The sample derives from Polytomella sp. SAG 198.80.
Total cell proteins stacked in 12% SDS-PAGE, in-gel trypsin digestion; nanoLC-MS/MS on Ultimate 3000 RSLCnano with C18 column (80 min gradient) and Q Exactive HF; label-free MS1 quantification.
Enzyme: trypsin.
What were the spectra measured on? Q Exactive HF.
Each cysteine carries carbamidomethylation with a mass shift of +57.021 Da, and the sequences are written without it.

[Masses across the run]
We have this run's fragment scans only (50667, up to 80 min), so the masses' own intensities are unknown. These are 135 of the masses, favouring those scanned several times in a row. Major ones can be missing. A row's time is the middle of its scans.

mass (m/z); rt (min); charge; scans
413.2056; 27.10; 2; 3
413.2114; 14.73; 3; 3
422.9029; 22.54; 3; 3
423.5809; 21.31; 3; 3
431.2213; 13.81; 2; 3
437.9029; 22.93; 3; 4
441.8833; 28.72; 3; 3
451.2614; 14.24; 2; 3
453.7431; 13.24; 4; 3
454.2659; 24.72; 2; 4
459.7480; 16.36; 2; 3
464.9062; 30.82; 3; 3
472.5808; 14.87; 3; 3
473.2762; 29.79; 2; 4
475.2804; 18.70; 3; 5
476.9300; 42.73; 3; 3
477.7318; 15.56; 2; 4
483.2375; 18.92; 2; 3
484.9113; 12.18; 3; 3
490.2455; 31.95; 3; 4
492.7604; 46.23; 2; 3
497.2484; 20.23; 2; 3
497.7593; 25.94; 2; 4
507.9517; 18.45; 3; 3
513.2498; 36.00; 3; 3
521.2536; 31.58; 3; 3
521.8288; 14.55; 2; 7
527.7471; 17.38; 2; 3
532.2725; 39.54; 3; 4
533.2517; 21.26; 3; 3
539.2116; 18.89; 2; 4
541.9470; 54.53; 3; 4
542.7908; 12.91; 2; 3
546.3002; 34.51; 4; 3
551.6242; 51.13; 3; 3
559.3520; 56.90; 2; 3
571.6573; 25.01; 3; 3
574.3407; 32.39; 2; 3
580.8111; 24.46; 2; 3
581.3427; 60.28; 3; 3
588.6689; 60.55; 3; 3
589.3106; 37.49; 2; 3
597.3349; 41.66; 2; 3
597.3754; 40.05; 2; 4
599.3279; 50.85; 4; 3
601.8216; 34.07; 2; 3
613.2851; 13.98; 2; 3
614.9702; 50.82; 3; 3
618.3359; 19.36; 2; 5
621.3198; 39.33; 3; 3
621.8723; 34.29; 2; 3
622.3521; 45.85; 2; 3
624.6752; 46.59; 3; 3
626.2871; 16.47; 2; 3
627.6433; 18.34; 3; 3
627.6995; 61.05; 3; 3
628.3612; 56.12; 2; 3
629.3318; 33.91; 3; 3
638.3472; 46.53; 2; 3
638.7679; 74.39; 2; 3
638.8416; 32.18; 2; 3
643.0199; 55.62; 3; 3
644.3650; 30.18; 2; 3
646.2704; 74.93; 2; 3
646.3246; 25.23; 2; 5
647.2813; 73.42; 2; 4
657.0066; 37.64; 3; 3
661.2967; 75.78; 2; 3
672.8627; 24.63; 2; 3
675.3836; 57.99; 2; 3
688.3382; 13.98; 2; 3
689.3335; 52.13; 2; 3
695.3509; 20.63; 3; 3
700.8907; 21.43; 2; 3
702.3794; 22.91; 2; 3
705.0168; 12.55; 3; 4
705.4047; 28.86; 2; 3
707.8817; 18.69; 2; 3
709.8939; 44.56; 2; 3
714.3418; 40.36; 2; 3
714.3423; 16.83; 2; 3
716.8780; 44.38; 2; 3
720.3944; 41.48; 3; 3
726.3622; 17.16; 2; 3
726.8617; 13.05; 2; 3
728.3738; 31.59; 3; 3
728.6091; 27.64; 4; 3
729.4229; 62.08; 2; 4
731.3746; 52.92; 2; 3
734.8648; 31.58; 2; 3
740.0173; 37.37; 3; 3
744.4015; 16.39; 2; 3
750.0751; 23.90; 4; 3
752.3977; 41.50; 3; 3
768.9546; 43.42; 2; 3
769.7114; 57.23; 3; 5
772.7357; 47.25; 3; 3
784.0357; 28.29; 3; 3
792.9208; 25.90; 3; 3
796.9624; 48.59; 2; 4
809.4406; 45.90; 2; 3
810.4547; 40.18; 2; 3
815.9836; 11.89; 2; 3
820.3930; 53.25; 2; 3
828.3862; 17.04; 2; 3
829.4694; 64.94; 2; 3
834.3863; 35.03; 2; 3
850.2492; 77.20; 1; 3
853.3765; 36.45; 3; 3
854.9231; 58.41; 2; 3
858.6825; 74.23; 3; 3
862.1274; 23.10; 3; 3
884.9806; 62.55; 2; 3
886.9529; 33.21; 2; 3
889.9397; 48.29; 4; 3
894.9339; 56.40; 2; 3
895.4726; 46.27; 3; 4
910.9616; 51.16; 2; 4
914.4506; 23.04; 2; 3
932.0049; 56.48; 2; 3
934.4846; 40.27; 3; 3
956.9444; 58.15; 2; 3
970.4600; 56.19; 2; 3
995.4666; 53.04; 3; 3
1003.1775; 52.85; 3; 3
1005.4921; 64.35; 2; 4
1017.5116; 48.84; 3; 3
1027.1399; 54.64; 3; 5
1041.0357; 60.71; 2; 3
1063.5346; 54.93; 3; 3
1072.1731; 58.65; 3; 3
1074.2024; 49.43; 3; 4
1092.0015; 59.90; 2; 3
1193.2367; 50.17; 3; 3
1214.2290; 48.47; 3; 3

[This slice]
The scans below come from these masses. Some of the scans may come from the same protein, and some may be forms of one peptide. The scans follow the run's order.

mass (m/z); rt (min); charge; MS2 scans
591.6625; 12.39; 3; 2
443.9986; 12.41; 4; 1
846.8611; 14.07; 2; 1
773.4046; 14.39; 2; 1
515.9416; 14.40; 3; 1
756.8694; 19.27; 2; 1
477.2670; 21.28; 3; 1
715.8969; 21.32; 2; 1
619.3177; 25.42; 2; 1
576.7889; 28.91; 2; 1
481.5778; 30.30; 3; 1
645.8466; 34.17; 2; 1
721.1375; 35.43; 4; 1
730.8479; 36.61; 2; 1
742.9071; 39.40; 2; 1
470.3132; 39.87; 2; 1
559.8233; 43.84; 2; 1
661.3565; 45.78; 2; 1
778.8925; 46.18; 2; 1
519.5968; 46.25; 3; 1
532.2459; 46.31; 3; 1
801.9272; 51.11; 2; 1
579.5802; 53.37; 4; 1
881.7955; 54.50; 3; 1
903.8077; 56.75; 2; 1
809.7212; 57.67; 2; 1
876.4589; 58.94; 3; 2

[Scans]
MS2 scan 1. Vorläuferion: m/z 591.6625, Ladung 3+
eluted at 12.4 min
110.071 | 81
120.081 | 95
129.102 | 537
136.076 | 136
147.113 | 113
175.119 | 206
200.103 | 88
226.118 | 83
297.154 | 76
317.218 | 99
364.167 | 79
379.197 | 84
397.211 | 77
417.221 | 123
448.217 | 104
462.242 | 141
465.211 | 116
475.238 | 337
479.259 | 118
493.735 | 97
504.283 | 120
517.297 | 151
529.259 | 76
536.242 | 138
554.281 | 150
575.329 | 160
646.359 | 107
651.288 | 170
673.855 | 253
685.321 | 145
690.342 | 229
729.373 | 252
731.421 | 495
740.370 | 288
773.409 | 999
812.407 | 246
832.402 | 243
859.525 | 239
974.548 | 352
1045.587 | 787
Potential peptides:
#1 VKAQSDVADKTIAEGIK, probability 0.99
From: Uncharacterized protein (PPAR00522_LOCUS6700, A0A7S0USD0, Polytomella parva)
Ion assignments:
110.071 | 81 n/a
120.081 | 95 n/a
129.102 | 537 y1-H2O
136.076 | 136 n/a
147.113 | 113 y1
175.119 | 206 n/a
200.103 | 88 int. AQ
226.118 | 83 n/a
297.154 | 76 n/a
317.218 | 99 y3
364.167 | 79 n/a
379.197 | 84 n/a
397.211 | 77 n/a
417.221 | 123 n/a
448.217 | 104 n/a
462.242 | 141 n/a
465.211 | 116 n/a
475.238 | 337 n/a
479.259 | 118 n/a
493.735 | 97 n/a
504.283 | 120 n/a
517.297 | 151 y5
529.259 | 76 n/a
536.242 | 138 n/a
554.281 | 150 n/a
575.329 | 160 n/a
646.359 | 107 n/a
651.288 | 170 n/a
673.855 | 253 y13++
685.321 | 145 n/a
690.342 | 229 n/a
729.373 | 252 y14-NH3++
731.421 | 495 n/a
740.370 | 288 n/a
773.409 | 999 y15++
812.407 | 246 n/a
832.402 | 243 n/a
859.525 | 239 y8
974.548 | 352 y9
1045.587 | 787 y10

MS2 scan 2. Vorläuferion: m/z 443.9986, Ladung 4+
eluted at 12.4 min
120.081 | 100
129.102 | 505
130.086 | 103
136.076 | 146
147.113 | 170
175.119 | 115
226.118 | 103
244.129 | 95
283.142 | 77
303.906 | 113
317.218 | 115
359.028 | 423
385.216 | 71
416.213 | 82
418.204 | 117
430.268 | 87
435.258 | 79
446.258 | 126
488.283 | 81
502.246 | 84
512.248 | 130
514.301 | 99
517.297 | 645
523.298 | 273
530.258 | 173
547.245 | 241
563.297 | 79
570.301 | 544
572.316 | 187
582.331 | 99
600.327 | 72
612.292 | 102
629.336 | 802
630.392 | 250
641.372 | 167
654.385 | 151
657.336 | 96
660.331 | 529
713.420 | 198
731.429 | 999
Same neutral mass as scan 1, at another charge and at about the same time. Recurring here: that scan's y1, y3 and y5.
Potential peptides:
#1 VKAQSDVADKTIAEGIK, probability 0.99
From: Uncharacterized protein (PPAR00522_LOCUS6700, A0A7S0USD0, Polytomella parva)
Ion assignments:
120.081 | 100 n/a
129.102 | 505 y1-H2O
130.086 | 103 y1-NH3
136.076 | 146 n/a
147.113 | 170 y1
175.119 | 115 n/a
226.118 | 103 n/a
244.129 | 95 int. DK
283.142 | 77 n/a
303.906 | 113 n/a
317.218 | 115 y3
359.028 | 423 n/a
385.216 | 71 n/a
416.213 | 82 int. ADKT
418.204 | 117 n/a
430.268 | 87 y8++
435.258 | 79 n/a
446.258 | 126 y4
488.283 | 81 n/a
502.246 | 84 n/a
512.248 | 130 n/a
514.301 | 99 b5
517.297 | 645 y5
523.298 | 273 y10++
530.258 | 173 n/a
547.245 | 241 n/a
563.297 | 79 b11-H2O++
570.301 | 544 n/a
572.316 | 187 n/a
582.331 | 99 n/a
600.327 | 72 n/a
612.292 | 102 b6-NH3
629.336 | 802 b6
630.392 | 250 y6
641.372 | 167 n/a
654.385 | 151 n/a
657.336 | 96 n/a
660.331 | 529 n/a
713.420 | 198 y7-H2O
731.429 | 999 y7
Probably mixed in: RIDQGVLENER, 3+, precursor 443.57. Ions: y1 175.119, b3 385.216, y3 418.204, y4 547.245, b5 570.301, y5 660.331

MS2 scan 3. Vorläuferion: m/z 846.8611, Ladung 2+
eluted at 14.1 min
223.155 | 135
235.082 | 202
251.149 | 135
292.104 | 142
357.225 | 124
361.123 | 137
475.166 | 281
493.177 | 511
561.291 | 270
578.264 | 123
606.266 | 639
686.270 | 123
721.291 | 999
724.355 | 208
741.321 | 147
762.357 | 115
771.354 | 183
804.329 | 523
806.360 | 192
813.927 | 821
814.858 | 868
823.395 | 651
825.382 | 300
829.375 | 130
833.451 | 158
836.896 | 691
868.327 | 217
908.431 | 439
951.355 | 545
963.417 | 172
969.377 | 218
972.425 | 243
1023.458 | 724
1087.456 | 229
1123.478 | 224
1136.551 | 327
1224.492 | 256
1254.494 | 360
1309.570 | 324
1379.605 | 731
Potential peptides:
#1 HN(-nh3)GSNLDM(ox)TYGEEVK, probability 0.70
From: Eukaryotic translation initiation factor 3 subunit L (PPAR00522_LOCUS1055, A0A7S0Y9T6, Polytomella parva), if the peptide is right
Ion assignments:
223.155 | 135 n/a
235.082 | 202 b2
251.149 | 135 n/a
292.104 | 142 b3
357.225 | 124 n/a
361.123 | 137 b4-H2O
475.166 | 281 b5-H2O
493.177 | 511 b5
561.291 | 270 y5
578.264 | 123 n/a
606.266 | 639 b6
686.270 | 123 n/a
721.291 | 999 b7
724.355 | 208 y6
741.321 | 147 n/a
762.357 | 115 n/a
771.354 | 183 n/a
804.329 | 523 b8-CH4SO
806.360 | 192 n/a
813.927 | 821 n/a
814.858 | 868 n/a
823.395 | 651 n/a
825.382 | 300 n/a
829.375 | 130 n/a
833.451 | 158 n/a
836.896 | 691 n/a
868.327 | 217 b8
908.431 | 439 y8-CH4SO
951.355 | 545 b9-H2O
963.417 | 172 n/a
969.377 | 218 b9
972.425 | 243 y8
1023.458 | 724 y9-CH4SO
1087.456 | 229 y9
1123.478 | 224 n/a
1136.551 | 327 y10-CH4SO
1224.492 | 256 n/a
1254.494 | 360 n/a
1309.570 | 324 n/a
1379.605 | 731 n/a

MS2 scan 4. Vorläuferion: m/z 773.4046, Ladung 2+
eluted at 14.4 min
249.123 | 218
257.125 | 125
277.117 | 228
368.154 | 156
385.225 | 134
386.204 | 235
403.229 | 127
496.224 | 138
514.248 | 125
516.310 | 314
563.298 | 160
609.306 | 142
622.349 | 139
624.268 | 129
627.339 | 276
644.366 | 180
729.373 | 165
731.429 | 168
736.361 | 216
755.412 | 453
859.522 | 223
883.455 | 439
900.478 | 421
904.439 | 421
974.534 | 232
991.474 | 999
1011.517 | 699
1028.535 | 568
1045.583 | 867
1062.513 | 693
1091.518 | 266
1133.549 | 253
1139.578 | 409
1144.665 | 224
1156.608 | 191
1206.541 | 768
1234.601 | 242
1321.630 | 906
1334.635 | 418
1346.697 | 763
Against scan 1, this peptide measures about 227.17 Da lighter. Shared peaks include that scan's y8, y9 and y10.
Potential peptides:
#1 AQSDVADKTIAEGIK, probability 0.90
From: Uncharacterized protein (PPAR00522_LOCUS6700, A0A7S0USD0, Polytomella parva)
Ion assignments:
249.123 | 218 n/a
257.125 | 125 n/a
277.117 | 228 n/a
368.154 | 156 n/a
385.225 | 134 n/a
386.204 | 235 n/a
403.229 | 127 n/a
496.224 | 138 n/a
514.248 | 125 n/a
516.310 | 314 n/a
563.298 | 160 n/a
609.306 | 142 n/a
622.349 | 139 n/a
624.268 | 129 n/a
627.339 | 276 n/a
644.366 | 180 n/a
729.373 | 165 y14-NH3++
731.429 | 168 y7
736.361 | 216 n/a
755.412 | 453 n/a
859.522 | 223 y8
883.455 | 439 n/a
900.478 | 421 n/a
904.439 | 421 n/a
974.534 | 232 y9
991.474 | 999 n/a
1011.517 | 699 b10-H2O
1028.535 | 568 n/a
1045.583 | 867 y10
1062.513 | 693 n/a
1091.518 | 266 n/a
1133.549 | 253 n/a
1139.578 | 409 n/a
1144.665 | 224 y11
1156.608 | 191 n/a
1206.541 | 768 n/a
1234.601 | 242 n/a
1321.630 | 906 n/a
1334.635 | 418 n/a
1346.697 | 763 y13
Probably mixed in: EFLQQQQQIQQK, 2+, precursor 773.40. Ions: b2 277.117, y3 403.229, y4 516.310, y5 644.366, y9 1156.608

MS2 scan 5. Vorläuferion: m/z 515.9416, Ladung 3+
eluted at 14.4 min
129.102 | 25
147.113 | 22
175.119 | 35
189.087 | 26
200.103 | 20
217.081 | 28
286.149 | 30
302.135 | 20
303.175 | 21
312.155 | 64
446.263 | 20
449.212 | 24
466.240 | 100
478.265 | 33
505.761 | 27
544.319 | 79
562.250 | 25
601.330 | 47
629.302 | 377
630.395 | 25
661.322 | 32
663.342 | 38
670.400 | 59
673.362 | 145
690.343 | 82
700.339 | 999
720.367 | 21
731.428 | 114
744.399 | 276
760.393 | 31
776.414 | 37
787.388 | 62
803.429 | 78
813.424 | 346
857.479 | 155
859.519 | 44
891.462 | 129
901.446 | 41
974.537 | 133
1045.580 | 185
The same neutral mass as scan 4, at another charge and at about the same time. The peaks in common include that scan's y7, y8, y9 and y10.
Potential peptides:
#1 AQSDVADKTIAEGIK, probability 0.90
From: Uncharacterized protein (PPAR00522_LOCUS6700, A0A7S0USD0, Polytomella parva)
Ion assignments:
129.102 | 25 y1-H2O
147.113 | 22 y1
175.119 | 35 n/a
189.087 | 26 n/a
200.103 | 20 b2
217.081 | 28 n/a
286.149 | 30 n/a
302.135 | 20 n/a
303.175 | 21 n/a
312.155 | 64 n/a
446.263 | 20 y4
449.212 | 24 n/a
466.240 | 100 n/a
478.265 | 33 n/a
505.761 | 27 n/a
544.319 | 79 n/a
562.250 | 25 n/a
601.330 | 47 n/a
629.302 | 377 n/a
630.395 | 25 n/a
661.322 | 32 n/a
663.342 | 38 n/a
670.400 | 59 n/a
673.362 | 145 n/a
690.343 | 82 n/a
700.339 | 999 n/a
720.367 | 21 n/a
731.428 | 114 y7
744.399 | 276 n/a
760.393 | 31 n/a
776.414 | 37 n/a
787.388 | 62 n/a
803.429 | 78 n/a
813.424 | 346 n/a
857.479 | 155 n/a
859.519 | 44 y8
891.462 | 129 n/a
901.446 | 41 n/a
974.537 | 133 y9
1045.580 | 185 y10
Probably mixed in: DTIAYYQR, 2+, precursor 515.25. Ions: y1 175.119, b2 217.081, y2 303.175, y3 466.240, y4 629.302, y5 700.339, y6 813.424

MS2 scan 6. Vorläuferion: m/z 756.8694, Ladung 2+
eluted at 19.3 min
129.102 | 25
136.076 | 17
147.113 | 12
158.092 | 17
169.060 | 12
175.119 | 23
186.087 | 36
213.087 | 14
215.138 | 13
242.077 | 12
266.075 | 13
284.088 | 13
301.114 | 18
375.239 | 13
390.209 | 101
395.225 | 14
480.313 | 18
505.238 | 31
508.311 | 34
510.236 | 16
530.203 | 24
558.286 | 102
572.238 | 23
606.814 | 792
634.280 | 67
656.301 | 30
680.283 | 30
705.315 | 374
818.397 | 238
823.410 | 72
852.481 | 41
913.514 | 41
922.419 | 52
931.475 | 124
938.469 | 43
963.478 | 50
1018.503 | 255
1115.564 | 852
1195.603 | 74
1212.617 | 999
Potential peptides:
#1 NADPPSLIAEDGTGR, probability 0.99
From: Uncharacterized protein (PPAR00522_LOCUS4017, A0A7S0US36, Polytomella parva)
Ion assignments:
129.102 | 25 n/a
136.076 | 17 n/a
147.113 | 12 n/a
158.092 | 17 a2
169.060 | 12 b2-NH3
175.119 | 23 y1
186.087 | 36 b2
213.087 | 14 int. DP
215.138 | 13 n/a
242.077 | 12 n/a
266.075 | 13 n/a
284.088 | 13 b3-NH3
301.114 | 18 b3
375.239 | 13 n/a
390.209 | 101 y4
395.225 | 14 n/a
480.313 | 18 n/a
505.238 | 31 y5
508.311 | 34 int. PPSLI
510.236 | 16 n/a
530.203 | 24 n/a
558.286 | 102 y11++
572.238 | 23 n/a
606.814 | 792 y12++
634.280 | 67 y6
656.301 | 30 n/a
680.283 | 30 n/a
705.315 | 374 y7
818.397 | 238 y8
823.410 | 72 n/a
852.481 | 41 n/a
913.514 | 41 n/a
922.419 | 52 n/a
931.475 | 124 y9
938.469 | 43 n/a
963.478 | 50 n/a
1018.503 | 255 y10
1115.564 | 852 y11
1195.603 | 74 y12-NH3
1212.617 | 999 y12

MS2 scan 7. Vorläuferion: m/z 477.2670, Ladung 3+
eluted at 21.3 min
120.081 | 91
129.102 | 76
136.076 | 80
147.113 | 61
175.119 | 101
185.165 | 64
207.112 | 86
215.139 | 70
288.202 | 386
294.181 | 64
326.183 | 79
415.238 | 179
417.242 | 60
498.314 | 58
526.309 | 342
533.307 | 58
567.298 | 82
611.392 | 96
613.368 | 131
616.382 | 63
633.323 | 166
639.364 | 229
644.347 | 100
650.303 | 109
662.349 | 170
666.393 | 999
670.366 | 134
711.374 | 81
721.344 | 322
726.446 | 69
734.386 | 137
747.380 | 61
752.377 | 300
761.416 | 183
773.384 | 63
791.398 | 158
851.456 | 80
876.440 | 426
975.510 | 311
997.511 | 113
Potential peptides:
#1 IEVLVDKTDELR, probability 0.99
From: Uncharacterized protein (PPAR00522_LOCUS7933, A0A7S0YE97, Polytomella parva)
Ion assignments:
120.081 | 91 n/a
129.102 | 76 n/a
136.076 | 80 n/a
147.113 | 61 n/a
175.119 | 101 y1
185.165 | 64 n/a
207.112 | 86 n/a
215.139 | 70 a2
288.202 | 386 y2
294.181 | 64 n/a
326.183 | 79 n/a
415.238 | 179 n/a
417.242 | 60 y3
498.314 | 58 n/a
526.309 | 342 n/a
533.307 | 58 n/a
567.298 | 82 n/a
611.392 | 96 n/a
613.368 | 131 n/a
616.382 | 63 n/a
633.323 | 166 y5
639.364 | 229 n/a
644.347 | 100 n/a
650.303 | 109 n/a
662.349 | 170 n/a
666.393 | 999 n/a
670.366 | 134 n/a
711.374 | 81 n/a
721.344 | 322 n/a
726.446 | 69 n/a
734.386 | 137 n/a
747.380 | 61 n/a
752.377 | 300 n/a
761.416 | 183 y6
773.384 | 63 n/a
791.398 | 158 n/a
851.456 | 80 n/a
876.440 | 426 y7
975.510 | 311 y8
997.511 | 113 n/a
Probably mixed in: LRQQLEEAMALK, 3+, precursor 477.27. Ions: y1 147.113, b4 526.309, y5 533.307, y6 662.349, y7 791.398

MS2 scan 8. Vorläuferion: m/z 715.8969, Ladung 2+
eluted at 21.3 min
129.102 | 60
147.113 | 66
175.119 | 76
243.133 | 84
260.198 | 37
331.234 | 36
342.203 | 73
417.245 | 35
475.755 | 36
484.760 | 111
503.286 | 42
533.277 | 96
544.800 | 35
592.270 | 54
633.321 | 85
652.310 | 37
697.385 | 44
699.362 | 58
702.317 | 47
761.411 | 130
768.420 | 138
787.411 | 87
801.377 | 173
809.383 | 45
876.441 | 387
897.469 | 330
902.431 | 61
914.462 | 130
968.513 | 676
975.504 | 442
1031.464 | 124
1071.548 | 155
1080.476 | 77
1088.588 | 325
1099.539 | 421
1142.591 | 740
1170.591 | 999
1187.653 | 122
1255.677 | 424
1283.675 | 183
Potential peptides:
#1 IEVLVDKTDELR picked at isotope +1, probability 0.99
From: Uncharacterized protein (PPAR00522_LOCUS7933, A0A7S0YE97, Polytomella parva)
Ion assignments:
129.102 | 60 n/a
147.113 | 66 n/a
175.119 | 76 y1
243.133 | 84 b2
260.198 | 37 n/a
331.234 | 36 n/a
342.203 | 73 b3
417.245 | 35 y3
475.755 | 36 n/a
484.760 | 111 n/a
503.286 | 42 n/a
533.277 | 96 n/a
544.800 | 35 y9++
592.270 | 54 n/a
633.321 | 85 y5
652.310 | 37 n/a
697.385 | 44 n/a
699.362 | 58 n/a
702.317 | 47 n/a
761.411 | 130 y6
768.420 | 138 n/a
787.411 | 87 n/a
801.377 | 173 n/a
809.383 | 45 n/a
876.441 | 387 y7
897.469 | 330 n/a
902.431 | 61 n/a
914.462 | 130 n/a
968.513 | 676 n/a
975.504 | 442 y8
1031.464 | 124 n/a
1071.548 | 155 n/a
1080.476 | 77 n/a
1088.588 | 325 y9
1099.539 | 421 n/a
1142.591 | 740 b10
1170.591 | 999 n/a
1187.653 | 122 y10
1255.677 | 424 b11
1283.675 | 183 n/a

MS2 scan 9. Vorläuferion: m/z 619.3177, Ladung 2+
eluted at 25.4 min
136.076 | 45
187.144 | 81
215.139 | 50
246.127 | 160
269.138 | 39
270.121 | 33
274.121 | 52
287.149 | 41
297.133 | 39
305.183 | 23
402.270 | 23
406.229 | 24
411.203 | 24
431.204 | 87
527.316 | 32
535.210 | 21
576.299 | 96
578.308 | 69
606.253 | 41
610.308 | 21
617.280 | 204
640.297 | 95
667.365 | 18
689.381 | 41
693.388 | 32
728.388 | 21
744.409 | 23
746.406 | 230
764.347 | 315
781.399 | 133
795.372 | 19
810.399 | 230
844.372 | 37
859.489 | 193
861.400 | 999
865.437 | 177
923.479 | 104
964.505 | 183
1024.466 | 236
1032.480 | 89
Potential peptides:
#1 CLVGDYQAALK, probability 0.85
#2 QWLGLSM(ox)TTGK, probability 0.10
Different peptides fit this precursor.
From: Eukaryotic translation initiation factor 3 subunit L (PPAR00522_LOCUS1055, A0A7S0Y9T6, Polytomella parva)
Ion assignments, assuming the first:
136.076 | 45 immonium Y
187.144 | 81 n/a
215.139 | 50 n/a
246.127 | 160 a2
269.138 | 39 n/a
270.121 | 33 n/a
274.121 | 52 b2
287.149 | 41 n/a
297.133 | 39 n/a
305.183 | 23 n/a
402.270 | 23 y4
406.229 | 24 n/a
411.203 | 24 n/a
431.204 | 87 n/a
527.316 | 32 n/a
535.210 | 21 n/a
576.299 | 96 n/a
578.308 | 69 n/a
606.253 | 41 n/a
610.308 | 21 precursor-H2O++
617.280 | 204 n/a
640.297 | 95 n/a
667.365 | 18 n/a
689.381 | 41 n/a
693.388 | 32 y6
728.388 | 21 n/a
744.409 | 23 n/a
746.406 | 230 n/a
764.347 | 315 n/a
781.399 | 133 n/a
795.372 | 19 n/a
810.399 | 230 n/a
844.372 | 37 n/a
859.489 | 193 n/a
861.400 | 999 n/a
865.437 | 177 y8
923.479 | 104 n/a
964.505 | 183 y9
1024.466 | 236 n/a
1032.480 | 89 n/a
Probably mixed in: TLYPFGQCPR, 2+, precursor 619.80. Ions: b2 215.139, y5 617.280, y6 764.347, y7 861.400, y8 1024.466

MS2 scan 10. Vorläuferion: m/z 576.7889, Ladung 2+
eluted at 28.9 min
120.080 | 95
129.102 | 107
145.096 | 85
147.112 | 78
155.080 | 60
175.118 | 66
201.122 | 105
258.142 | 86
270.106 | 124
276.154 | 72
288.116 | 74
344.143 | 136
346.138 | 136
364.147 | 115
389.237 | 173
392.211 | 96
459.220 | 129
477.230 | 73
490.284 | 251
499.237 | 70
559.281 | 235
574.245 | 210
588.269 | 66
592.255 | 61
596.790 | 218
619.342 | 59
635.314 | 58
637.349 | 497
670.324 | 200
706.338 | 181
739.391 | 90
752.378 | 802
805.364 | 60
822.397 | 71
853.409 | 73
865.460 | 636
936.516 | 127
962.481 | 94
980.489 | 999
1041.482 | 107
Potential peptides:
#1 ATDLDFTLEK, probability 0.99
From: Eukaryotic translation initiation factor 3 subunit L (PPAR00522_LOCUS1055, A0A7S0Y9T6, Polytomella parva)
Ion assignments:
120.080 | 95 immonium F
129.102 | 107 y1-H2O
145.096 | 85 a2
147.112 | 78 y1
155.080 | 60 b2-H2O
175.118 | 66 n/a
201.122 | 105 n/a
258.142 | 86 y2-H2O
270.106 | 124 b3-H2O
276.154 | 72 y2
288.116 | 74 b3
344.143 | 136 int. DLD
346.138 | 136 int. DFT-H2O
364.147 | 115 int. DFT
389.237 | 173 y3
392.211 | 96 n/a
459.220 | 129 n/a
477.230 | 73 int. LDFT
490.284 | 251 y4
499.237 | 70 n/a
559.281 | 235 n/a
574.245 | 210 n/a
588.269 | 66 n/a
592.255 | 61 n/a
596.790 | 218 n/a
619.342 | 59 y5-H2O
635.314 | 58 n/a
637.349 | 497 y5
670.324 | 200 n/a
706.338 | 181 n/a
739.391 | 90 n/a
752.378 | 802 y6
805.364 | 60 n/a
822.397 | 71 n/a
853.409 | 73 n/a
865.460 | 636 y7
936.516 | 127 n/a
962.481 | 94 y8-H2O
980.489 | 999 y8
1041.482 | 107 n/a

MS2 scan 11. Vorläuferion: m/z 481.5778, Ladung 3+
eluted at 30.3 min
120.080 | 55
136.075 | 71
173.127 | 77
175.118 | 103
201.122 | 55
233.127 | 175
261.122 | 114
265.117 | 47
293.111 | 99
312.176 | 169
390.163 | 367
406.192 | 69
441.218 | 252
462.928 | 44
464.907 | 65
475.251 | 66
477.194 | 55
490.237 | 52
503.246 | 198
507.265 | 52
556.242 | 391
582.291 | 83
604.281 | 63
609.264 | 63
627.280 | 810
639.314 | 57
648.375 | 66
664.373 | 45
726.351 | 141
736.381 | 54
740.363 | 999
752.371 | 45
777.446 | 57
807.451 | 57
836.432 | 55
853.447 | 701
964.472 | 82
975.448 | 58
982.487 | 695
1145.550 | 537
Potential peptides:
#1 LSPYEILADEHR, probability 0.99
From: Uncharacterized protein (PPAR00522_LOCUS4017, A0A7S0US36, Polytomella parva)
Ion assignments:
120.080 | 55 n/a
136.075 | 71 immonium Y
173.127 | 77 a2
175.118 | 103 y1
201.122 | 55 b2
233.127 | 175 int. PY-CO
261.122 | 114 int. PY
265.117 | 47 int. YE-CO
293.111 | 99 int. YE
312.176 | 169 y2
390.163 | 367 int. PYE
406.192 | 69 int. YEI
441.218 | 252 y3
462.928 | 44 n/a
464.907 | 65 n/a
475.251 | 66 n/a
477.194 | 55 int. SPYE
490.237 | 52 n/a
503.246 | 198 int. PYEI
507.265 | 52 n/a
556.242 | 391 y4
582.291 | 83 n/a
604.281 | 63 n/a
609.264 | 63 y5-H2O
627.280 | 810 y5
639.314 | 57 n/a
648.375 | 66 n/a
664.373 | 45 n/a
726.351 | 141 n/a
736.381 | 54 n/a
740.363 | 999 y6
752.371 | 45 n/a
777.446 | 57 n/a
807.451 | 57 n/a
836.432 | 55 n/a
853.447 | 701 y7
964.472 | 82 y8-H2O
975.448 | 58 n/a
982.487 | 695 y8
1145.550 | 537 y9

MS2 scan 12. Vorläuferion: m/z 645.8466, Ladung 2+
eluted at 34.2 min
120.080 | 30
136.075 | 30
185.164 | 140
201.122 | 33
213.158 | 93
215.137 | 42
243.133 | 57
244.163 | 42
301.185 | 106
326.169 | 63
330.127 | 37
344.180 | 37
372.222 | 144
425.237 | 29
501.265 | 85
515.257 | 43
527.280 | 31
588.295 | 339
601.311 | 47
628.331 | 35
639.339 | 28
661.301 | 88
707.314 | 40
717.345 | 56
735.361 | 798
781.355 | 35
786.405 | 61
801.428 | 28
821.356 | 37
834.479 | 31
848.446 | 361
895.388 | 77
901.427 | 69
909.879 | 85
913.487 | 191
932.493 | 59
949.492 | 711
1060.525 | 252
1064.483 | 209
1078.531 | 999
Potential peptides:
#1 VLETLFSEAGPK, probability 0.99
From: Eukaryotic translation initiation factor 3 subunit L (PPAR00522_LOCUS1055, A0A7S0Y9T6, Polytomella parva)
Ion assignments:
120.080 | 30 immonium F
136.075 | 30 n/a
185.164 | 140 a2
201.122 | 33 n/a
213.158 | 93 b2
215.137 | 42 int. TL
243.133 | 57 int. LE
244.163 | 42 y2
301.185 | 106 y3
326.169 | 63 int. LET-H2O
330.127 | 37 n/a
344.180 | 37 int. LET
372.222 | 144 y4
425.237 | 29 b4-H2O
501.265 | 85 y5
515.257 | 43 n/a
527.280 | 31 n/a
588.295 | 339 y6
601.311 | 47 n/a
628.331 | 35 n/a
639.339 | 28 n/a
661.301 | 88 n/a
707.314 | 40 n/a
717.345 | 56 y7-H2O
735.361 | 798 y7
781.355 | 35 n/a
786.405 | 61 n/a
801.428 | 28 n/a
821.356 | 37 n/a
834.479 | 31 n/a
848.446 | 361 y8
895.388 | 77 n/a
901.427 | 69 n/a
909.879 | 85 n/a
913.487 | 191 n/a
932.493 | 59 n/a
949.492 | 711 y9
1060.525 | 252 y10-H2O
1064.483 | 209 n/a
1078.531 | 999 y10

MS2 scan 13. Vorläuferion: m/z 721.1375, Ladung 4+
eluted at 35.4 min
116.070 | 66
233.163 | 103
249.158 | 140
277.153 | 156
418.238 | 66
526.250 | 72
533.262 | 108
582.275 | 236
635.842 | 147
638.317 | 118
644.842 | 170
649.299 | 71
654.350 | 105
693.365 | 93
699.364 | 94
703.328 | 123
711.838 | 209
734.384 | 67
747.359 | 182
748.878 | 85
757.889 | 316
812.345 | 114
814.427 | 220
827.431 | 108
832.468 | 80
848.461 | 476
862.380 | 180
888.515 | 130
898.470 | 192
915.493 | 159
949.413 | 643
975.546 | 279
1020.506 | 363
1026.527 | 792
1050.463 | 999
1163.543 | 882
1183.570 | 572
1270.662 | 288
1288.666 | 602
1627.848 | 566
Potential peptides:
#1 KLPVHALESPESPELPAGFKPAASAQIP, probability 0.90
From: Uncharacterized protein (PPAR00522_LOCUS4017, A0A7S0US36, Polytomella parva)
Ion assignments:
116.070 | 66 y1
233.163 | 103 n/a
249.158 | 140 n/a
277.153 | 156 n/a
418.238 | 66 n/a
526.250 | 72 n/a
533.262 | 108 n/a
582.275 | 236 n/a
635.842 | 147 b12-H2O++
638.317 | 118 n/a
644.842 | 170 b12++
649.299 | 71 n/a
654.350 | 105 n/a
693.365 | 93 b13++
699.364 | 94 n/a
703.328 | 123 n/a
711.838 | 209 n/a
734.384 | 67 n/a
747.359 | 182 n/a
748.878 | 85 b14-H2O++
757.889 | 316 b14++
812.345 | 114 n/a
814.427 | 220 b15++
827.431 | 108 n/a
832.468 | 80 n/a
848.461 | 476 n/a
862.380 | 180 n/a
888.515 | 130 b8
898.470 | 192 b17++
915.493 | 159 n/a
949.413 | 643 n/a
975.546 | 279 b9
1020.506 | 363 n/a
1026.527 | 792 n/a
1050.463 | 999 n/a
1163.543 | 882 n/a
1183.570 | 572 n/a
1270.662 | 288 b12-H2O
1288.666 | 602 b12
1627.848 | 566 b15

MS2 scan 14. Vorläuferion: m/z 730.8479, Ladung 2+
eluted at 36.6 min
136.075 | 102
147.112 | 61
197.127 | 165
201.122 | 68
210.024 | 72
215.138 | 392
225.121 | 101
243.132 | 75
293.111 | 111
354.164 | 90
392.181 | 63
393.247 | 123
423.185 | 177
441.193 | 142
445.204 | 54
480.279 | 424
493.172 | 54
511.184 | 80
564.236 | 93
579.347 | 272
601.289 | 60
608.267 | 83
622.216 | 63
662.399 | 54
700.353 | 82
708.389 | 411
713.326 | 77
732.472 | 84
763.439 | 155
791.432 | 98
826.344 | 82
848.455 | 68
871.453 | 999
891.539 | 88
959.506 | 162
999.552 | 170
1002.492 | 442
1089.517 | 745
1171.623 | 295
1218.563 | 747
Potential peptides:
#1 EIESMYEVSFVK, probability 0.99
From: Eukaryotic translation initiation factor 3 subunit L (PPAR00522_LOCUS1055, A0A7S0Y9T6, Polytomella parva)
Ion assignments:
136.075 | 102 immonium Y
147.112 | 61 y1
197.127 | 165 n/a
201.122 | 68 n/a
210.024 | 72 n/a
215.138 | 392 a2
225.121 | 101 b2-H2O
243.132 | 75 b2
293.111 | 111 int. YE
354.164 | 90 b3-H2O
392.181 | 63 int. YEV
393.247 | 123 y3
423.185 | 177 n/a
441.193 | 142 b4-H2O
445.204 | 54 n/a
480.279 | 424 y4
493.172 | 54 n/a
511.184 | 80 int. ESMY
564.236 | 93 n/a
579.347 | 272 y5
601.289 | 60 n/a
608.267 | 83 n/a
622.216 | 63 n/a
662.399 | 54 n/a
700.353 | 82 n/a
708.389 | 411 y6
713.326 | 77 n/a
732.472 | 84 n/a
763.439 | 155 n/a
791.432 | 98 n/a
826.344 | 82 n/a
848.455 | 68 n/a
871.453 | 999 y7
891.539 | 88 n/a
959.506 | 162 n/a
999.552 | 170 n/a
1002.492 | 442 y8
1089.517 | 745 y9
1171.623 | 295 n/a
1218.563 | 747 y10

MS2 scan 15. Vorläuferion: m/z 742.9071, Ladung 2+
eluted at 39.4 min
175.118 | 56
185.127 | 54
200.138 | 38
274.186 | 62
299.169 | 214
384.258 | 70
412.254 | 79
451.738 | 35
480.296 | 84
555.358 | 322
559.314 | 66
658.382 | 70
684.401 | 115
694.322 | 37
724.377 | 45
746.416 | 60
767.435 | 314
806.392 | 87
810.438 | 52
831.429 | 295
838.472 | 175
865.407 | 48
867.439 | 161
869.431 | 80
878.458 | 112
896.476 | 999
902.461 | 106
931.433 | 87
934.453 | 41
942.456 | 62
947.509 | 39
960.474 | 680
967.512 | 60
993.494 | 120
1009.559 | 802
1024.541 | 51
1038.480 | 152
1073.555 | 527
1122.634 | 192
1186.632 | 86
Potential peptides:
#1 LANLLEM(ox)EPAVLR, probability 0.99
From: Eukaryotic translation initiation factor 3 subunit L (PPAR00522_LOCUS1055, A0A7S0Y9T6, Polytomella parva)
Ion assignments:
175.118 | 56 y1
185.127 | 54 b2
200.138 | 38 n/a
274.186 | 62 n/a
299.169 | 214 b3
384.258 | 70 a4
412.254 | 79 b4
451.738 | 35 n/a
480.296 | 84 n/a
555.358 | 322 y5
559.314 | 66 n/a
658.382 | 70 n/a
684.401 | 115 y6
694.322 | 37 n/a
724.377 | 45 n/a
746.416 | 60 n/a
767.435 | 314 y7-CH4SO
806.392 | 87 n/a
810.438 | 52 n/a
831.429 | 295 y7
838.472 | 175 n/a
865.407 | 48 n/a
867.439 | 161 n/a
869.431 | 80 n/a
878.458 | 112 n/a
896.476 | 999 y8-CH4SO
902.461 | 106 n/a
931.433 | 87 n/a
934.453 | 41 n/a
942.456 | 62 y8-H2O
947.509 | 39 n/a
960.474 | 680 y8
967.512 | 60 n/a
993.494 | 120 n/a
1009.559 | 802 y9-CH4SO
1024.541 | 51 n/a
1038.480 | 152 n/a
1073.555 | 527 y9
1122.634 | 192 n/a
1186.632 | 86 y10

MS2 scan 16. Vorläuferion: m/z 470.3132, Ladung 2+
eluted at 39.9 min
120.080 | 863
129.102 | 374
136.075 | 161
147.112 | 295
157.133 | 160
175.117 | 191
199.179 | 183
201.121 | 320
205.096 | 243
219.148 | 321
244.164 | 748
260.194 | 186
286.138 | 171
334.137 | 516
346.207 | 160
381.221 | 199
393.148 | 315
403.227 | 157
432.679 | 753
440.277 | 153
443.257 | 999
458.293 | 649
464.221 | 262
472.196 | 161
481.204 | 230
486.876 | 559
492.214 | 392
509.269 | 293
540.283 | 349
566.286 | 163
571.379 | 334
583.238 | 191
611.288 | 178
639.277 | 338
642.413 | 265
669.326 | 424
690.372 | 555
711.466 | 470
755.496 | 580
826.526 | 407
Potential peptides:
#1 IALALPTLK, probability 0.99
From: Eukaryotic translation initiation factor 3 subunit L (PPAR00522_LOCUS1055, A0A7S0Y9T6, Polytomella parva)
Ion assignments:
120.080 | 863 n/a
129.102 | 374 y1-H2O
136.075 | 161 n/a
147.112 | 295 y1
157.133 | 160 a2
175.117 | 191 n/a
199.179 | 183 n/a
201.121 | 320 n/a
205.096 | 243 n/a
219.148 | 321 n/a
244.164 | 748 n/a
260.194 | 186 y2
286.138 | 171 n/a
334.137 | 516 n/a
346.207 | 160 n/a
381.221 | 199 n/a
393.148 | 315 n/a
403.227 | 157 n/a
432.679 | 753 n/a
440.277 | 153 n/a
443.257 | 999 n/a
458.293 | 649 y4
464.221 | 262 n/a
472.196 | 161 n/a
481.204 | 230 n/a
486.876 | 559 n/a
492.214 | 392 n/a
509.269 | 293 n/a
540.283 | 349 n/a
566.286 | 163 n/a
571.379 | 334 y5
583.238 | 191 n/a
611.288 | 178 n/a
639.277 | 338 n/a
642.413 | 265 y6
669.326 | 424 n/a
690.372 | 555 n/a
711.466 | 470 n/a
755.496 | 580 y7
826.526 | 407 y8

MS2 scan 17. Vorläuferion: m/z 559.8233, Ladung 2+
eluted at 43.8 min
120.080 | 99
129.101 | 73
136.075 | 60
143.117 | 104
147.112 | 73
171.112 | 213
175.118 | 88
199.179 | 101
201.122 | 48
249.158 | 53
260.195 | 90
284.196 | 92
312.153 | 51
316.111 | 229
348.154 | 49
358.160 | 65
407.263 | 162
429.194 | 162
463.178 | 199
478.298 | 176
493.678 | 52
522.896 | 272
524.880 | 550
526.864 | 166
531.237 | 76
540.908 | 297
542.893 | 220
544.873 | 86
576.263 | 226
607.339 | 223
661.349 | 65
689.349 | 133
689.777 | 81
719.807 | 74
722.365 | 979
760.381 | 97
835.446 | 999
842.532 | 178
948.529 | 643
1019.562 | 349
Potential peptides:
#1 VALLDEAFLK, probability 0.99
From: Protein kinase domain-containing protein (PPAR00522_LOCUS5704, A0A7S0UQW8, Polytomella parva)
Ion assignments:
120.080 | 99 immonium F
129.101 | 73 y1-H2O
136.075 | 60 n/a
143.117 | 104 a2
147.112 | 73 y1
171.112 | 213 b2
175.118 | 88 n/a
199.179 | 101 n/a
201.122 | 48 n/a
249.158 | 53 n/a
260.195 | 90 y2
284.196 | 92 b3
312.153 | 51 n/a
316.111 | 229 int. DEA
348.154 | 49 int. EAF
358.160 | 65 int. LDE
407.263 | 162 y3
429.194 | 162 int. LDEA
463.178 | 199 int. DEAF
478.298 | 176 y4
493.678 | 52 n/a
522.896 | 272 n/a
524.880 | 550 n/a
526.864 | 166 n/a
531.237 | 76 n/a
540.908 | 297 n/a
542.893 | 220 n/a
544.873 | 86 n/a
576.263 | 226 n/a
607.339 | 223 y5
661.349 | 65 n/a
689.349 | 133 n/a
689.777 | 81 n/a
719.807 | 74 n/a
722.365 | 979 y6
760.381 | 97 n/a
835.446 | 999 y7
842.532 | 178 n/a
948.529 | 643 y8
1019.562 | 349 y9

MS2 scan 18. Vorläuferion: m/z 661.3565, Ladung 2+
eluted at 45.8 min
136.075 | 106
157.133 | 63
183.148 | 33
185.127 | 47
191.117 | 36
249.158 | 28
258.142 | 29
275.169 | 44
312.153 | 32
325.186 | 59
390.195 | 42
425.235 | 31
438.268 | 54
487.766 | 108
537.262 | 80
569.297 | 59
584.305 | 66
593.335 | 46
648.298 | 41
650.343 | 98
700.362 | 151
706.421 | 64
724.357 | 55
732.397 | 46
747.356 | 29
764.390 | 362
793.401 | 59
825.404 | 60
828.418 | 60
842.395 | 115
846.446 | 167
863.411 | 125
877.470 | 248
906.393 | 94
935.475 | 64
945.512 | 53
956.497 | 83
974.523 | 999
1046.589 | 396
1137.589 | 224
Potential peptides:
#1 AIYPINLFDQK, probability 0.99
From: Eukaryotic translation initiation factor 3 subunit L (PPAR00522_LOCUS1055, A0A7S0Y9T6, Polytomella parva)
Ion assignments:
136.075 | 106 immonium Y
157.133 | 63 a2
183.148 | 33 n/a
185.127 | 47 b2
191.117 | 36 n/a
249.158 | 28 n/a
258.142 | 29 y2-NH3
275.169 | 44 y2
312.153 | 32 n/a
325.186 | 59 int. PIN
390.195 | 42 y3
425.235 | 31 n/a
438.268 | 54 int. PINL
487.766 | 108 y8++
537.262 | 80 y4
569.297 | 59 y9++
584.305 | 66 n/a
593.335 | 46 n/a
648.298 | 41 n/a
650.343 | 98 y5
700.362 | 151 int. PINLFD
706.421 | 64 n/a
724.357 | 55 n/a
732.397 | 46 n/a
747.356 | 29 y6-NH3
764.390 | 362 y6
793.401 | 59 n/a
825.404 | 60 n/a
828.418 | 60 n/a
842.395 | 115 n/a
846.446 | 167 n/a
863.411 | 125 n/a
877.470 | 248 y7
906.393 | 94 n/a
935.475 | 64 n/a
945.512 | 53 n/a
956.497 | 83 n/a
974.523 | 999 y8
1046.589 | 396 n/a
1137.589 | 224 y9

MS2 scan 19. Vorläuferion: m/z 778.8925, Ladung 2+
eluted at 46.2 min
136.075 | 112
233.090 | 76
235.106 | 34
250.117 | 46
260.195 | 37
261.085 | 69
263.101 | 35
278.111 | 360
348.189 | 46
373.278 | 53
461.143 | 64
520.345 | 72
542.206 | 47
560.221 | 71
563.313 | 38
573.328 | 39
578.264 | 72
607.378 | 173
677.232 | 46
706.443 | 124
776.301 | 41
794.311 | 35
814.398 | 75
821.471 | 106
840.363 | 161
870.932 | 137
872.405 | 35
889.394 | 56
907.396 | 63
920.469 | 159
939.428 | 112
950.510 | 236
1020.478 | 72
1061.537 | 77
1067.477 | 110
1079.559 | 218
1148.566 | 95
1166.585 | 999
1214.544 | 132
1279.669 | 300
Potential peptides:
#1 YNISEEDVSFLLK, probability 0.99
From: Uncharacterized protein (PPAR00522_LOCUS6700, A0A7S0USD0, Polytomella parva)
Ion assignments:
136.075 | 112 immonium Y
233.090 | 76 n/a
235.106 | 34 int. SF
250.117 | 46 a2
260.195 | 37 y2
261.085 | 69 b2-NH3
263.101 | 35 n/a
278.111 | 360 b2
348.189 | 46 int. SFL
373.278 | 53 y3
461.143 | 64 n/a
520.345 | 72 y4
542.206 | 47 n/a
560.221 | 71 n/a
563.313 | 38 n/a
573.328 | 39 n/a
578.264 | 72 n/a
607.378 | 173 y5
677.232 | 46 n/a
706.443 | 124 y6
776.301 | 41 n/a
794.311 | 35 n/a
814.398 | 75 n/a
821.471 | 106 y7
840.363 | 161 n/a
870.932 | 137 n/a
872.405 | 35 n/a
889.394 | 56 n/a
907.396 | 63 n/a
920.469 | 159 n/a
939.428 | 112 n/a
950.510 | 236 y8
1020.478 | 72 n/a
1061.537 | 77 y9-H2O
1067.477 | 110 n/a
1079.559 | 218 y9
1148.566 | 95 y10-H2O
1166.585 | 999 y10
1214.544 | 132 n/a
1279.669 | 300 y11

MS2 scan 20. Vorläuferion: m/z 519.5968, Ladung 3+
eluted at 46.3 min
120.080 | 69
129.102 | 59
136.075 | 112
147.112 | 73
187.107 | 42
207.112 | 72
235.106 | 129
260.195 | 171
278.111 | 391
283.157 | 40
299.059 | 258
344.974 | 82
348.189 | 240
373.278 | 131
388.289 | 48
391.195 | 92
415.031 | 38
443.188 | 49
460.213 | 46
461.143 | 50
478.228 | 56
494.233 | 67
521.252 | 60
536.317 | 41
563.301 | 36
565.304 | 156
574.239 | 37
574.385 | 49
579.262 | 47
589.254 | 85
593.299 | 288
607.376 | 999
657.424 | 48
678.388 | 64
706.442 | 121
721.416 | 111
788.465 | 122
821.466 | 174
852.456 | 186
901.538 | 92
Same neutral mass as scan 19, at another charge and at about the same time. The peaks in common include that scan's b2, y2, y3, y5, y6 and y7.
Potential peptides:
#1 YNISEEDVSFLLK, probability 0.99
From: Uncharacterized protein (PPAR00522_LOCUS6700, A0A7S0USD0, Polytomella parva)
Ion assignments:
120.080 | 69 immonium F
129.102 | 59 y1-H2O
136.075 | 112 immonium Y
147.112 | 73 y1
187.107 | 42 int. VS
207.112 | 72 int. SF-CO
235.106 | 129 int. SF
260.195 | 171 y2
278.111 | 391 b2
283.157 | 40 n/a
299.059 | 258 n/a
344.974 | 82 n/a
348.189 | 240 int. SFL
373.278 | 131 y3
388.289 | 48 n/a
391.195 | 92 b3
415.031 | 38 n/a
443.188 | 49 n/a
460.213 | 46 b4-H2O
461.143 | 50 n/a
478.228 | 56 b4
494.233 | 67 n/a
521.252 | 60 n/a
536.317 | 41 n/a
563.301 | 36 n/a
565.304 | 156 n/a
574.239 | 37 n/a
574.385 | 49 n/a
579.262 | 47 n/a
589.254 | 85 b5-H2O
593.299 | 288 n/a
607.376 | 999 y5
657.424 | 48 n/a
678.388 | 64 n/a
706.442 | 121 y6
721.416 | 111 n/a
788.465 | 122 n/a
821.466 | 174 y7
852.456 | 186 n/a
901.538 | 92 n/a

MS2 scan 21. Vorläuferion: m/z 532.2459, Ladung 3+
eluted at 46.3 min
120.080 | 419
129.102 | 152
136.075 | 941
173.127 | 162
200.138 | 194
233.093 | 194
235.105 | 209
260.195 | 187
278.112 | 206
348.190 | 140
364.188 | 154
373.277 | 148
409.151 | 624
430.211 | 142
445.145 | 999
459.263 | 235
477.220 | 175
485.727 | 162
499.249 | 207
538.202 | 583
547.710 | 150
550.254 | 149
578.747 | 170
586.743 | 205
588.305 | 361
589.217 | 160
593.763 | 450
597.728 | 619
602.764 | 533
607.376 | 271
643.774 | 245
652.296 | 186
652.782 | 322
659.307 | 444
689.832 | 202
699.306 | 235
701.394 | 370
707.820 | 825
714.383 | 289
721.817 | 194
Compared with scan 19, this peptide measures about 37.95 Da heavier. Shared peaks include scan 19's b2, y2, y3 and y5.
Potential peptides:
#1 YNISEEDVSFLLK + a calcium ion in place of two protons (+37.947 Da) (site open), probability 0.90
From: Uncharacterized protein (PPAR00522_LOCUS6700, A0A7S0USD0, Polytomella parva)
Ion assignments:
120.080 | 419 immonium F
129.102 | 152 y1-H2O
136.075 | 941 immonium Y
173.127 | 162 n/a
200.138 | 194 n/a
233.093 | 194 n/a
235.105 | 209 n/a
260.195 | 187 y2
278.112 | 206 b2
348.190 | 140 int. SFL
364.188 | 154 n/a
373.277 | 148 y3
409.151 | 624 n/a
430.211 | 142 y7++
445.145 | 999 n/a
459.263 | 235 n/a
477.220 | 175 n/a
485.727 | 162 y8-H2O++
499.249 | 207 n/a
538.202 | 583 n/a
547.710 | 150 n/a
550.254 | 149 y9-H2O++
578.747 | 170 n/a
586.743 | 205 n/a
588.305 | 361 n/a
589.217 | 160 n/a
593.763 | 450 y10-H2O++
597.728 | 619 n/a
602.764 | 533 y10++
607.376 | 271 y5
643.774 | 245 n/a
652.296 | 186 n/a
652.782 | 322 n/a
659.307 | 444 y11++
689.832 | 202 n/a
699.306 | 235 n/a
701.394 | 370 n/a
707.820 | 825 y12-NH3++
714.383 | 289 n/a
721.817 | 194 n/a

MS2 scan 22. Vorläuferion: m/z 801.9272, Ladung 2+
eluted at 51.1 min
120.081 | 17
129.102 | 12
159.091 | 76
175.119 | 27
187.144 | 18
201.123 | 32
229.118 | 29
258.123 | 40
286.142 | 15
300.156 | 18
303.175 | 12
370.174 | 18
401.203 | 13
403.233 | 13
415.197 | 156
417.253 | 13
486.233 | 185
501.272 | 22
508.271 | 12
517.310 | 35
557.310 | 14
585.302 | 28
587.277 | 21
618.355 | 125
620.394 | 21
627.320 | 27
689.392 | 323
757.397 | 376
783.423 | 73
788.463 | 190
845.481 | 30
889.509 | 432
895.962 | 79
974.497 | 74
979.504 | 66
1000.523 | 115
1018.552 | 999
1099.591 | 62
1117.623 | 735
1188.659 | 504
Potential peptides:
#1 DIWAVETVATTLQR, probability 0.99
From: Eukaryotic translation initiation factor 3 subunit L (PPAR00522_LOCUS1055, A0A7S0Y9T6, Polytomella parva)
Ion assignments:
120.081 | 17 n/a
129.102 | 12 n/a
159.091 | 76 immonium W
175.119 | 27 y1
187.144 | 18 n/a
201.123 | 32 a2
229.118 | 29 b2
258.123 | 40 int. WA
286.142 | 15 n/a
300.156 | 18 int. AVE
303.175 | 12 y2
370.174 | 18 n/a
401.203 | 13 int. AVET
403.233 | 13 n/a
415.197 | 156 b3
417.253 | 13 n/a
486.233 | 185 b4
501.272 | 22 n/a
508.271 | 12 n/a
517.310 | 35 y4
557.310 | 14 a5
585.302 | 28 b5
587.277 | 21 n/a
618.355 | 125 y5
620.394 | 21 n/a
627.320 | 27 n/a
689.392 | 323 y6
757.397 | 376 n/a
783.423 | 73 n/a
788.463 | 190 y7
845.481 | 30 n/a
889.509 | 432 y8
895.962 | 79 n/a
974.497 | 74 n/a
979.504 | 66 n/a
1000.523 | 115 n/a
1018.552 | 999 y9
1099.591 | 62 n/a
1117.623 | 735 y10
1188.659 | 504 y11

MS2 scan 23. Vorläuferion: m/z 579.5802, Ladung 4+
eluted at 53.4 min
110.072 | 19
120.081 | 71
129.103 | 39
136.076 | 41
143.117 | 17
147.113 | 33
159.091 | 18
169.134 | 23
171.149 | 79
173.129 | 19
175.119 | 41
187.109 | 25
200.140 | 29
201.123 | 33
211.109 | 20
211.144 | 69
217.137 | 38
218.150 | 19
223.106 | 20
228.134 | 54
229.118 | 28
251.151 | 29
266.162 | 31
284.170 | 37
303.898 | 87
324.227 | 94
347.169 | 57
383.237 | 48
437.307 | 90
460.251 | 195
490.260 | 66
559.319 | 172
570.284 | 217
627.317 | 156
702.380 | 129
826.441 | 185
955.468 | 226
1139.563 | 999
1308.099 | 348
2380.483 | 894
Potential peptides: no reliable match

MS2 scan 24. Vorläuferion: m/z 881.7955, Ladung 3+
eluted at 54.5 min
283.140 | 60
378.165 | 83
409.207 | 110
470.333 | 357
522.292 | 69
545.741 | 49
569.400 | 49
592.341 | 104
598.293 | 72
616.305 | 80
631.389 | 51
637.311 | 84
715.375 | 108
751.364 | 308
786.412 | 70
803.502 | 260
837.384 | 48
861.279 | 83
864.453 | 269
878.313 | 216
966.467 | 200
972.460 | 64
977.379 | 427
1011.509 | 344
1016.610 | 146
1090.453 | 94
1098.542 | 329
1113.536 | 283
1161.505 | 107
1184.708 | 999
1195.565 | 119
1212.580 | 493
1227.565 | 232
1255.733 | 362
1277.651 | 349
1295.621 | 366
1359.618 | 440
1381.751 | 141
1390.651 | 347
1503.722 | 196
Potential peptides:
#1 NAETGEEM(ox)VIAQVAPANVSFVPLLK, probability 0.90
From: Eukaryotic translation initiation factor 3 subunit L (PPAR00522_LOCUS1055, A0A7S0Y9T6, Polytomella parva)
Ion assignments:
283.140 | 60 int. PAN
378.165 | 83 n/a
409.207 | 110 n/a
470.333 | 357 y4
522.292 | 69 n/a
545.741 | 49 n/a
569.400 | 49 y5
592.341 | 104 n/a
598.293 | 72 n/a
616.305 | 80 int. PANVSF
631.389 | 51 n/a
637.311 | 84 n/a
715.375 | 108 n/a
751.364 | 308 n/a
786.412 | 70 n/a
803.502 | 260 y7
837.384 | 48 n/a
861.279 | 83 b8-NH3
864.453 | 269 n/a
878.313 | 216 b8
966.467 | 200 n/a
972.460 | 64 n/a
977.379 | 427 b9
1011.509 | 344 n/a
1016.610 | 146 y9
1090.453 | 94 b10
1098.542 | 329 n/a
1113.536 | 283 n/a
1161.505 | 107 b11
1184.708 | 999 y11
1195.565 | 119 n/a
1212.580 | 493 n/a
1227.565 | 232 n/a
1255.733 | 362 y12
1277.651 | 349 n/a
1295.621 | 366 n/a
1359.618 | 440 n/a
1381.751 | 141 n/a
1390.651 | 347 n/a
1503.722 | 196 n/a

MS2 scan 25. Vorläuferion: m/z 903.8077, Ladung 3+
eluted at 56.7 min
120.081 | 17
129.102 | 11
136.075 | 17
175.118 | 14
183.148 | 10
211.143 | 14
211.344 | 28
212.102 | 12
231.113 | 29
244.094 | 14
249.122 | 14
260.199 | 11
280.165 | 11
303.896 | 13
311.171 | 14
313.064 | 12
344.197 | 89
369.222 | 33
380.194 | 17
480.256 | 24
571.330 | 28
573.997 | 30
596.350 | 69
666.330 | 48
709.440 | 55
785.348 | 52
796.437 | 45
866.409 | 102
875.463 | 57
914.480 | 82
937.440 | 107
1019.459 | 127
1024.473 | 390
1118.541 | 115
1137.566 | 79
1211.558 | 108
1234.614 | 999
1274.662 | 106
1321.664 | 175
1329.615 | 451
Potential peptides:
#1 DKLNQYLLATNLSPLSAAEWAAYR picked at isotope +1, probability 0.90
From: Uncharacterized protein (PPAR00522_LOCUS4017, A0A7S0US36, Polytomella parva)
Ion assignments:
120.081 | 17 n/a
129.102 | 11 n/a
136.075 | 17 immonium Y
175.118 | 14 y1
183.148 | 10 int. PL-CO
211.143 | 14 int. PL
211.344 | 28 n/a
212.102 | 12 n/a
231.113 | 29 n/a
244.094 | 14 n/a
249.122 | 14 n/a
260.199 | 11 n/a
280.165 | 11 n/a
303.896 | 13 n/a
311.171 | 14 n/a
313.064 | 12 n/a
344.197 | 89 n/a
369.222 | 33 n/a
380.194 | 17 n/a
480.256 | 24 y4
571.330 | 28 n/a
573.997 | 30 n/a
596.350 | 69 n/a
666.330 | 48 y5
709.440 | 55 n/a
785.348 | 52 n/a
796.437 | 45 n/a
866.409 | 102 y7
875.463 | 57 b7
914.480 | 82 n/a
937.440 | 107 y8
1019.459 | 127 n/a
1024.473 | 390 y9
1118.541 | 115 n/a
1137.566 | 79 y10
1211.558 | 108 n/a
1234.614 | 999 y11
1274.662 | 106 b11
1321.664 | 175 y12
1329.615 | 451 n/a

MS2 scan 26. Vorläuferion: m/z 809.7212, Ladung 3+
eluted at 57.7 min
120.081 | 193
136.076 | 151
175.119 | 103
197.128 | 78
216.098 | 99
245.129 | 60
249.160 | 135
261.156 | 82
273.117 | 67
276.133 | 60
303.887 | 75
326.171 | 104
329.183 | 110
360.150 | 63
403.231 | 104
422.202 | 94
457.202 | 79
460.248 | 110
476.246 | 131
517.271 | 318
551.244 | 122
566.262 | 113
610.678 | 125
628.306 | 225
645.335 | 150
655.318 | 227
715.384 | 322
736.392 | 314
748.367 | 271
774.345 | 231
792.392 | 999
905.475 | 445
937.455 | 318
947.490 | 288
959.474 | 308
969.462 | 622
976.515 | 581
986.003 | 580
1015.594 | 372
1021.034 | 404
Potential peptides:
#1 ENPVEMYQGSPFAALFQGGAAGGK picked at isotope +1, probability 0.90
From: Uncharacterized protein (PPAR00522_LOCUS4017, A0A7S0US36, Polytomella parva)
Ion assignments:
120.081 | 193 immonium F
136.076 | 151 immonium Y
175.119 | 103 n/a
197.128 | 78 n/a
216.098 | 99 a2
245.129 | 60 n/a
249.160 | 135 n/a
261.156 | 82 y3
273.117 | 67 int. QGS
276.133 | 60 n/a
303.887 | 75 n/a
326.171 | 104 int. PVE
329.183 | 110 n/a
360.150 | 63 n/a
403.231 | 104 y5
422.202 | 94 b4-H2O
457.202 | 79 n/a
460.248 | 110 y6
476.246 | 131 n/a
517.271 | 318 y7
551.244 | 122 b5-H2O
566.262 | 113 n/a
610.678 | 125 n/a
628.306 | 225 y8-NH3
645.335 | 150 y8
655.318 | 227 n/a
715.384 | 322 n/a
736.392 | 314 n/a
748.367 | 271 n/a
774.345 | 231 n/a
792.392 | 999 y9
905.475 | 445 y10
937.455 | 318 n/a
947.490 | 288 n/a
959.474 | 308 n/a
969.462 | 622 n/a
976.515 | 581 y11
986.003 | 580 n/a
1015.594 | 372 n/a
1021.034 | 404 n/a

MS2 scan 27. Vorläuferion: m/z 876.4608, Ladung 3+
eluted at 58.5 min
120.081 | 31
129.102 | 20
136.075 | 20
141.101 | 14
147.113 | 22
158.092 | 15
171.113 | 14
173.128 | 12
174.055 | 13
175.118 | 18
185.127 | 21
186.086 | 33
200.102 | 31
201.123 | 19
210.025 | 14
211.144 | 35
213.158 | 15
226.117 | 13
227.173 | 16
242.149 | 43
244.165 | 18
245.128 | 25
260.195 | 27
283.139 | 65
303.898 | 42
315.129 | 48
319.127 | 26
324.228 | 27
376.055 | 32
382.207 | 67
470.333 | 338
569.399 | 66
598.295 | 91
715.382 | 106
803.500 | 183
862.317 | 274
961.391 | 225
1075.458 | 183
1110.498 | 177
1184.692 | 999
Against scan 24, this peptide measures about 16.00 Da lighter. Shared peaks include scan 24's y4, y5, y7 and y11. Shifted by that mass: scan 24's b8 to 862.317, b9 to 961.391.
Potential peptides:
#1 NAETGEEMVIAQVAPANVSFVPLLK, probability 0.90
From: Eukaryotic translation initiation factor 3 subunit L (PPAR00522_LOCUS1055, A0A7S0Y9T6, Polytomella parva)
Ion assignments:
120.081 | 31 immonium F
129.102 | 20 y1-H2O
136.075 | 20 n/a
141.101 | 14 n/a
147.113 | 22 y1
158.092 | 15 a2
171.113 | 14 int. VA
173.128 | 12 n/a
174.055 | 13 n/a
175.118 | 18 n/a
185.127 | 21 int. IA
186.086 | 33 b2
200.102 | 31 int. AQ
201.123 | 19 n/a
210.025 | 14 n/a
211.144 | 35 int. PL
213.158 | 15 int. VI
226.117 | 13 n/a
227.173 | 16 int. LL
242.149 | 43 n/a
244.165 | 18 n/a
245.128 | 25 n/a
260.195 | 27 y2
283.139 | 65 int. PAN
303.898 | 42 n/a
315.129 | 48 b3
319.127 | 26 n/a
324.228 | 27 int. PLL
376.055 | 32 n/a
382.207 | 67 int. PANV
470.333 | 338 y4
569.399 | 66 y5
598.295 | 91 n/a
715.382 | 106 n/a
803.500 | 183 y7
862.317 | 274 b8
961.391 | 225 b9
1075.458 | 183 n/a
1110.498 | 177 n/a
1184.692 | 999 y11

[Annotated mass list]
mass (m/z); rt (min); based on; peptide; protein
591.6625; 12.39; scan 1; VKAQSDVADKTIAEGIK; Uncharacterized protein (A0A7S0USD0)
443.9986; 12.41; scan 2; VKAQSDVADKTIAEGIK; Uncharacterized protein (A0A7S0USD0)
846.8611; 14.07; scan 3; HN(-nh3)GSNLDM(ox)TYGEEVK (uncertain); Eukaryotic translation initiation factor 3 subunit L (A0A7S0Y9T6), if the peptide is right
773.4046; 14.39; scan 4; AQSDVADKTIAEGIK; Uncharacterized protein (A0A7S0USD0)
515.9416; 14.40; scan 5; AQSDVADKTIAEGIK; Uncharacterized protein (A0A7S0USD0)
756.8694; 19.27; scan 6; NADPPSLIAEDGTGR; Uncharacterized protein (A0A7S0US36)
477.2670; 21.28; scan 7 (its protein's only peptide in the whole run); IEVLVDKTDELR; Uncharacterized protein (A0A7S0YE97) (rests on one peptide)
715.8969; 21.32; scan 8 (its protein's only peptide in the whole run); IEVLVDKTDELR picked at isotope +1; Uncharacterized protein (A0A7S0YE97) (rests on one peptide)
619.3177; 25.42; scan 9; CLVGDYQAALK; Eukaryotic translation initiation factor 3 subunit L (A0A7S0Y9T6)
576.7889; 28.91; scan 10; ATDLDFTLEK; Eukaryotic translation initiation factor 3 subunit L (A0A7S0Y9T6)
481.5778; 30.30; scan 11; LSPYEILADEHR; Uncharacterized protein (A0A7S0US36)
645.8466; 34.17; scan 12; VLETLFSEAGPK; Eukaryotic translation initiation factor 3 subunit L (A0A7S0Y9T6)
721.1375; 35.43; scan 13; KLPVHALESPESPELPAGFKPAASAQIP; Uncharacterized protein (A0A7S0US36)
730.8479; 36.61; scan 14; EIESMYEVSFVK; Eukaryotic translation initiation factor 3 subunit L (A0A7S0Y9T6)
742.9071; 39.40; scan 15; LANLLEM(ox)EPAVLR; Eukaryotic translation initiation factor 3 subunit L (A0A7S0Y9T6)
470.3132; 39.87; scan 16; IALALPTLK; Eukaryotic translation initiation factor 3 subunit L (A0A7S0Y9T6)
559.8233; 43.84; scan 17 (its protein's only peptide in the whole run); VALLDEAFLK; Protein kinase domain-containing protein (A0A7S0UQW8) (rests on one peptide)
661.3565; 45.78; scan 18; AIYPINLFDQK; Eukaryotic translation initiation factor 3 subunit L (A0A7S0Y9T6)
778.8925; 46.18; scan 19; YNISEEDVSFLLK; Uncharacterized protein (A0A7S0USD0)
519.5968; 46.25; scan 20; YNISEEDVSFLLK; Uncharacterized protein (A0A7S0USD0)
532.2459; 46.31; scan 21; YNISEEDVSFLLK with a calcium ion in place of two protons (+37.947 Da) (unlocalised); Uncharacterized protein (A0A7S0USD0)
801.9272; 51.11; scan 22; DIWAVETVATTLQR; Eukaryotic translation initiation factor 3 subunit L (A0A7S0Y9T6)
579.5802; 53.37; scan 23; unknown; -
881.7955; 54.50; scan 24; NAETGEEM(ox)VIAQVAPANVSFVPLLK; Eukaryotic translation initiation factor 3 subunit L (A0A7S0Y9T6)
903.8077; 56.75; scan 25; DKLNQYLLATNLSPLSAAEWAAYR picked at isotope +1; Uncharacterized protein (A0A7S0US36)
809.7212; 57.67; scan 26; ENPVEMYQGSPFAALFQGGAAGGK picked at isotope +1; Uncharacterized protein (A0A7S0US36)
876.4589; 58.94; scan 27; NAETGEEMVIAQVAPANVSFVPLLK; Eukaryotic translation initiation factor 3 subunit L (A0A7S0Y9T6)

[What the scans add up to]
- Scans 1, 2, 4, 5, 19, 20 and 21: 3 peptides of Uncharacterized protein (PPAR00522_LOCUS6700, A0A7S0USD0, Polytomella parva). These scans cover residues 60-76 and 90-102 of its 108 residues.
- Scans 6, 11, 13, 25 and 26: 5 peptides of Uncharacterized protein (PPAR00522_LOCUS4017, A0A7S0US36, Polytomella parva). These scans cover residues 67-81, 83-94, 139-162, 250-273 and 286-313 of its 313 residues.
- Scans 9, 10, 12, 14, 15, 16, 18, 22, 24 and 27: 9 peptides of Eukaryotic translation initiation factor 3 subunit L (PPAR00522_LOCUS1055, A0A7S0Y9T6, Polytomella parva). These scans cover residues 36-47, 162-175, 224-245, 356-367, 401-409, 423-435 and 465-499 of its 519 residues. Scan 3 may belong here too.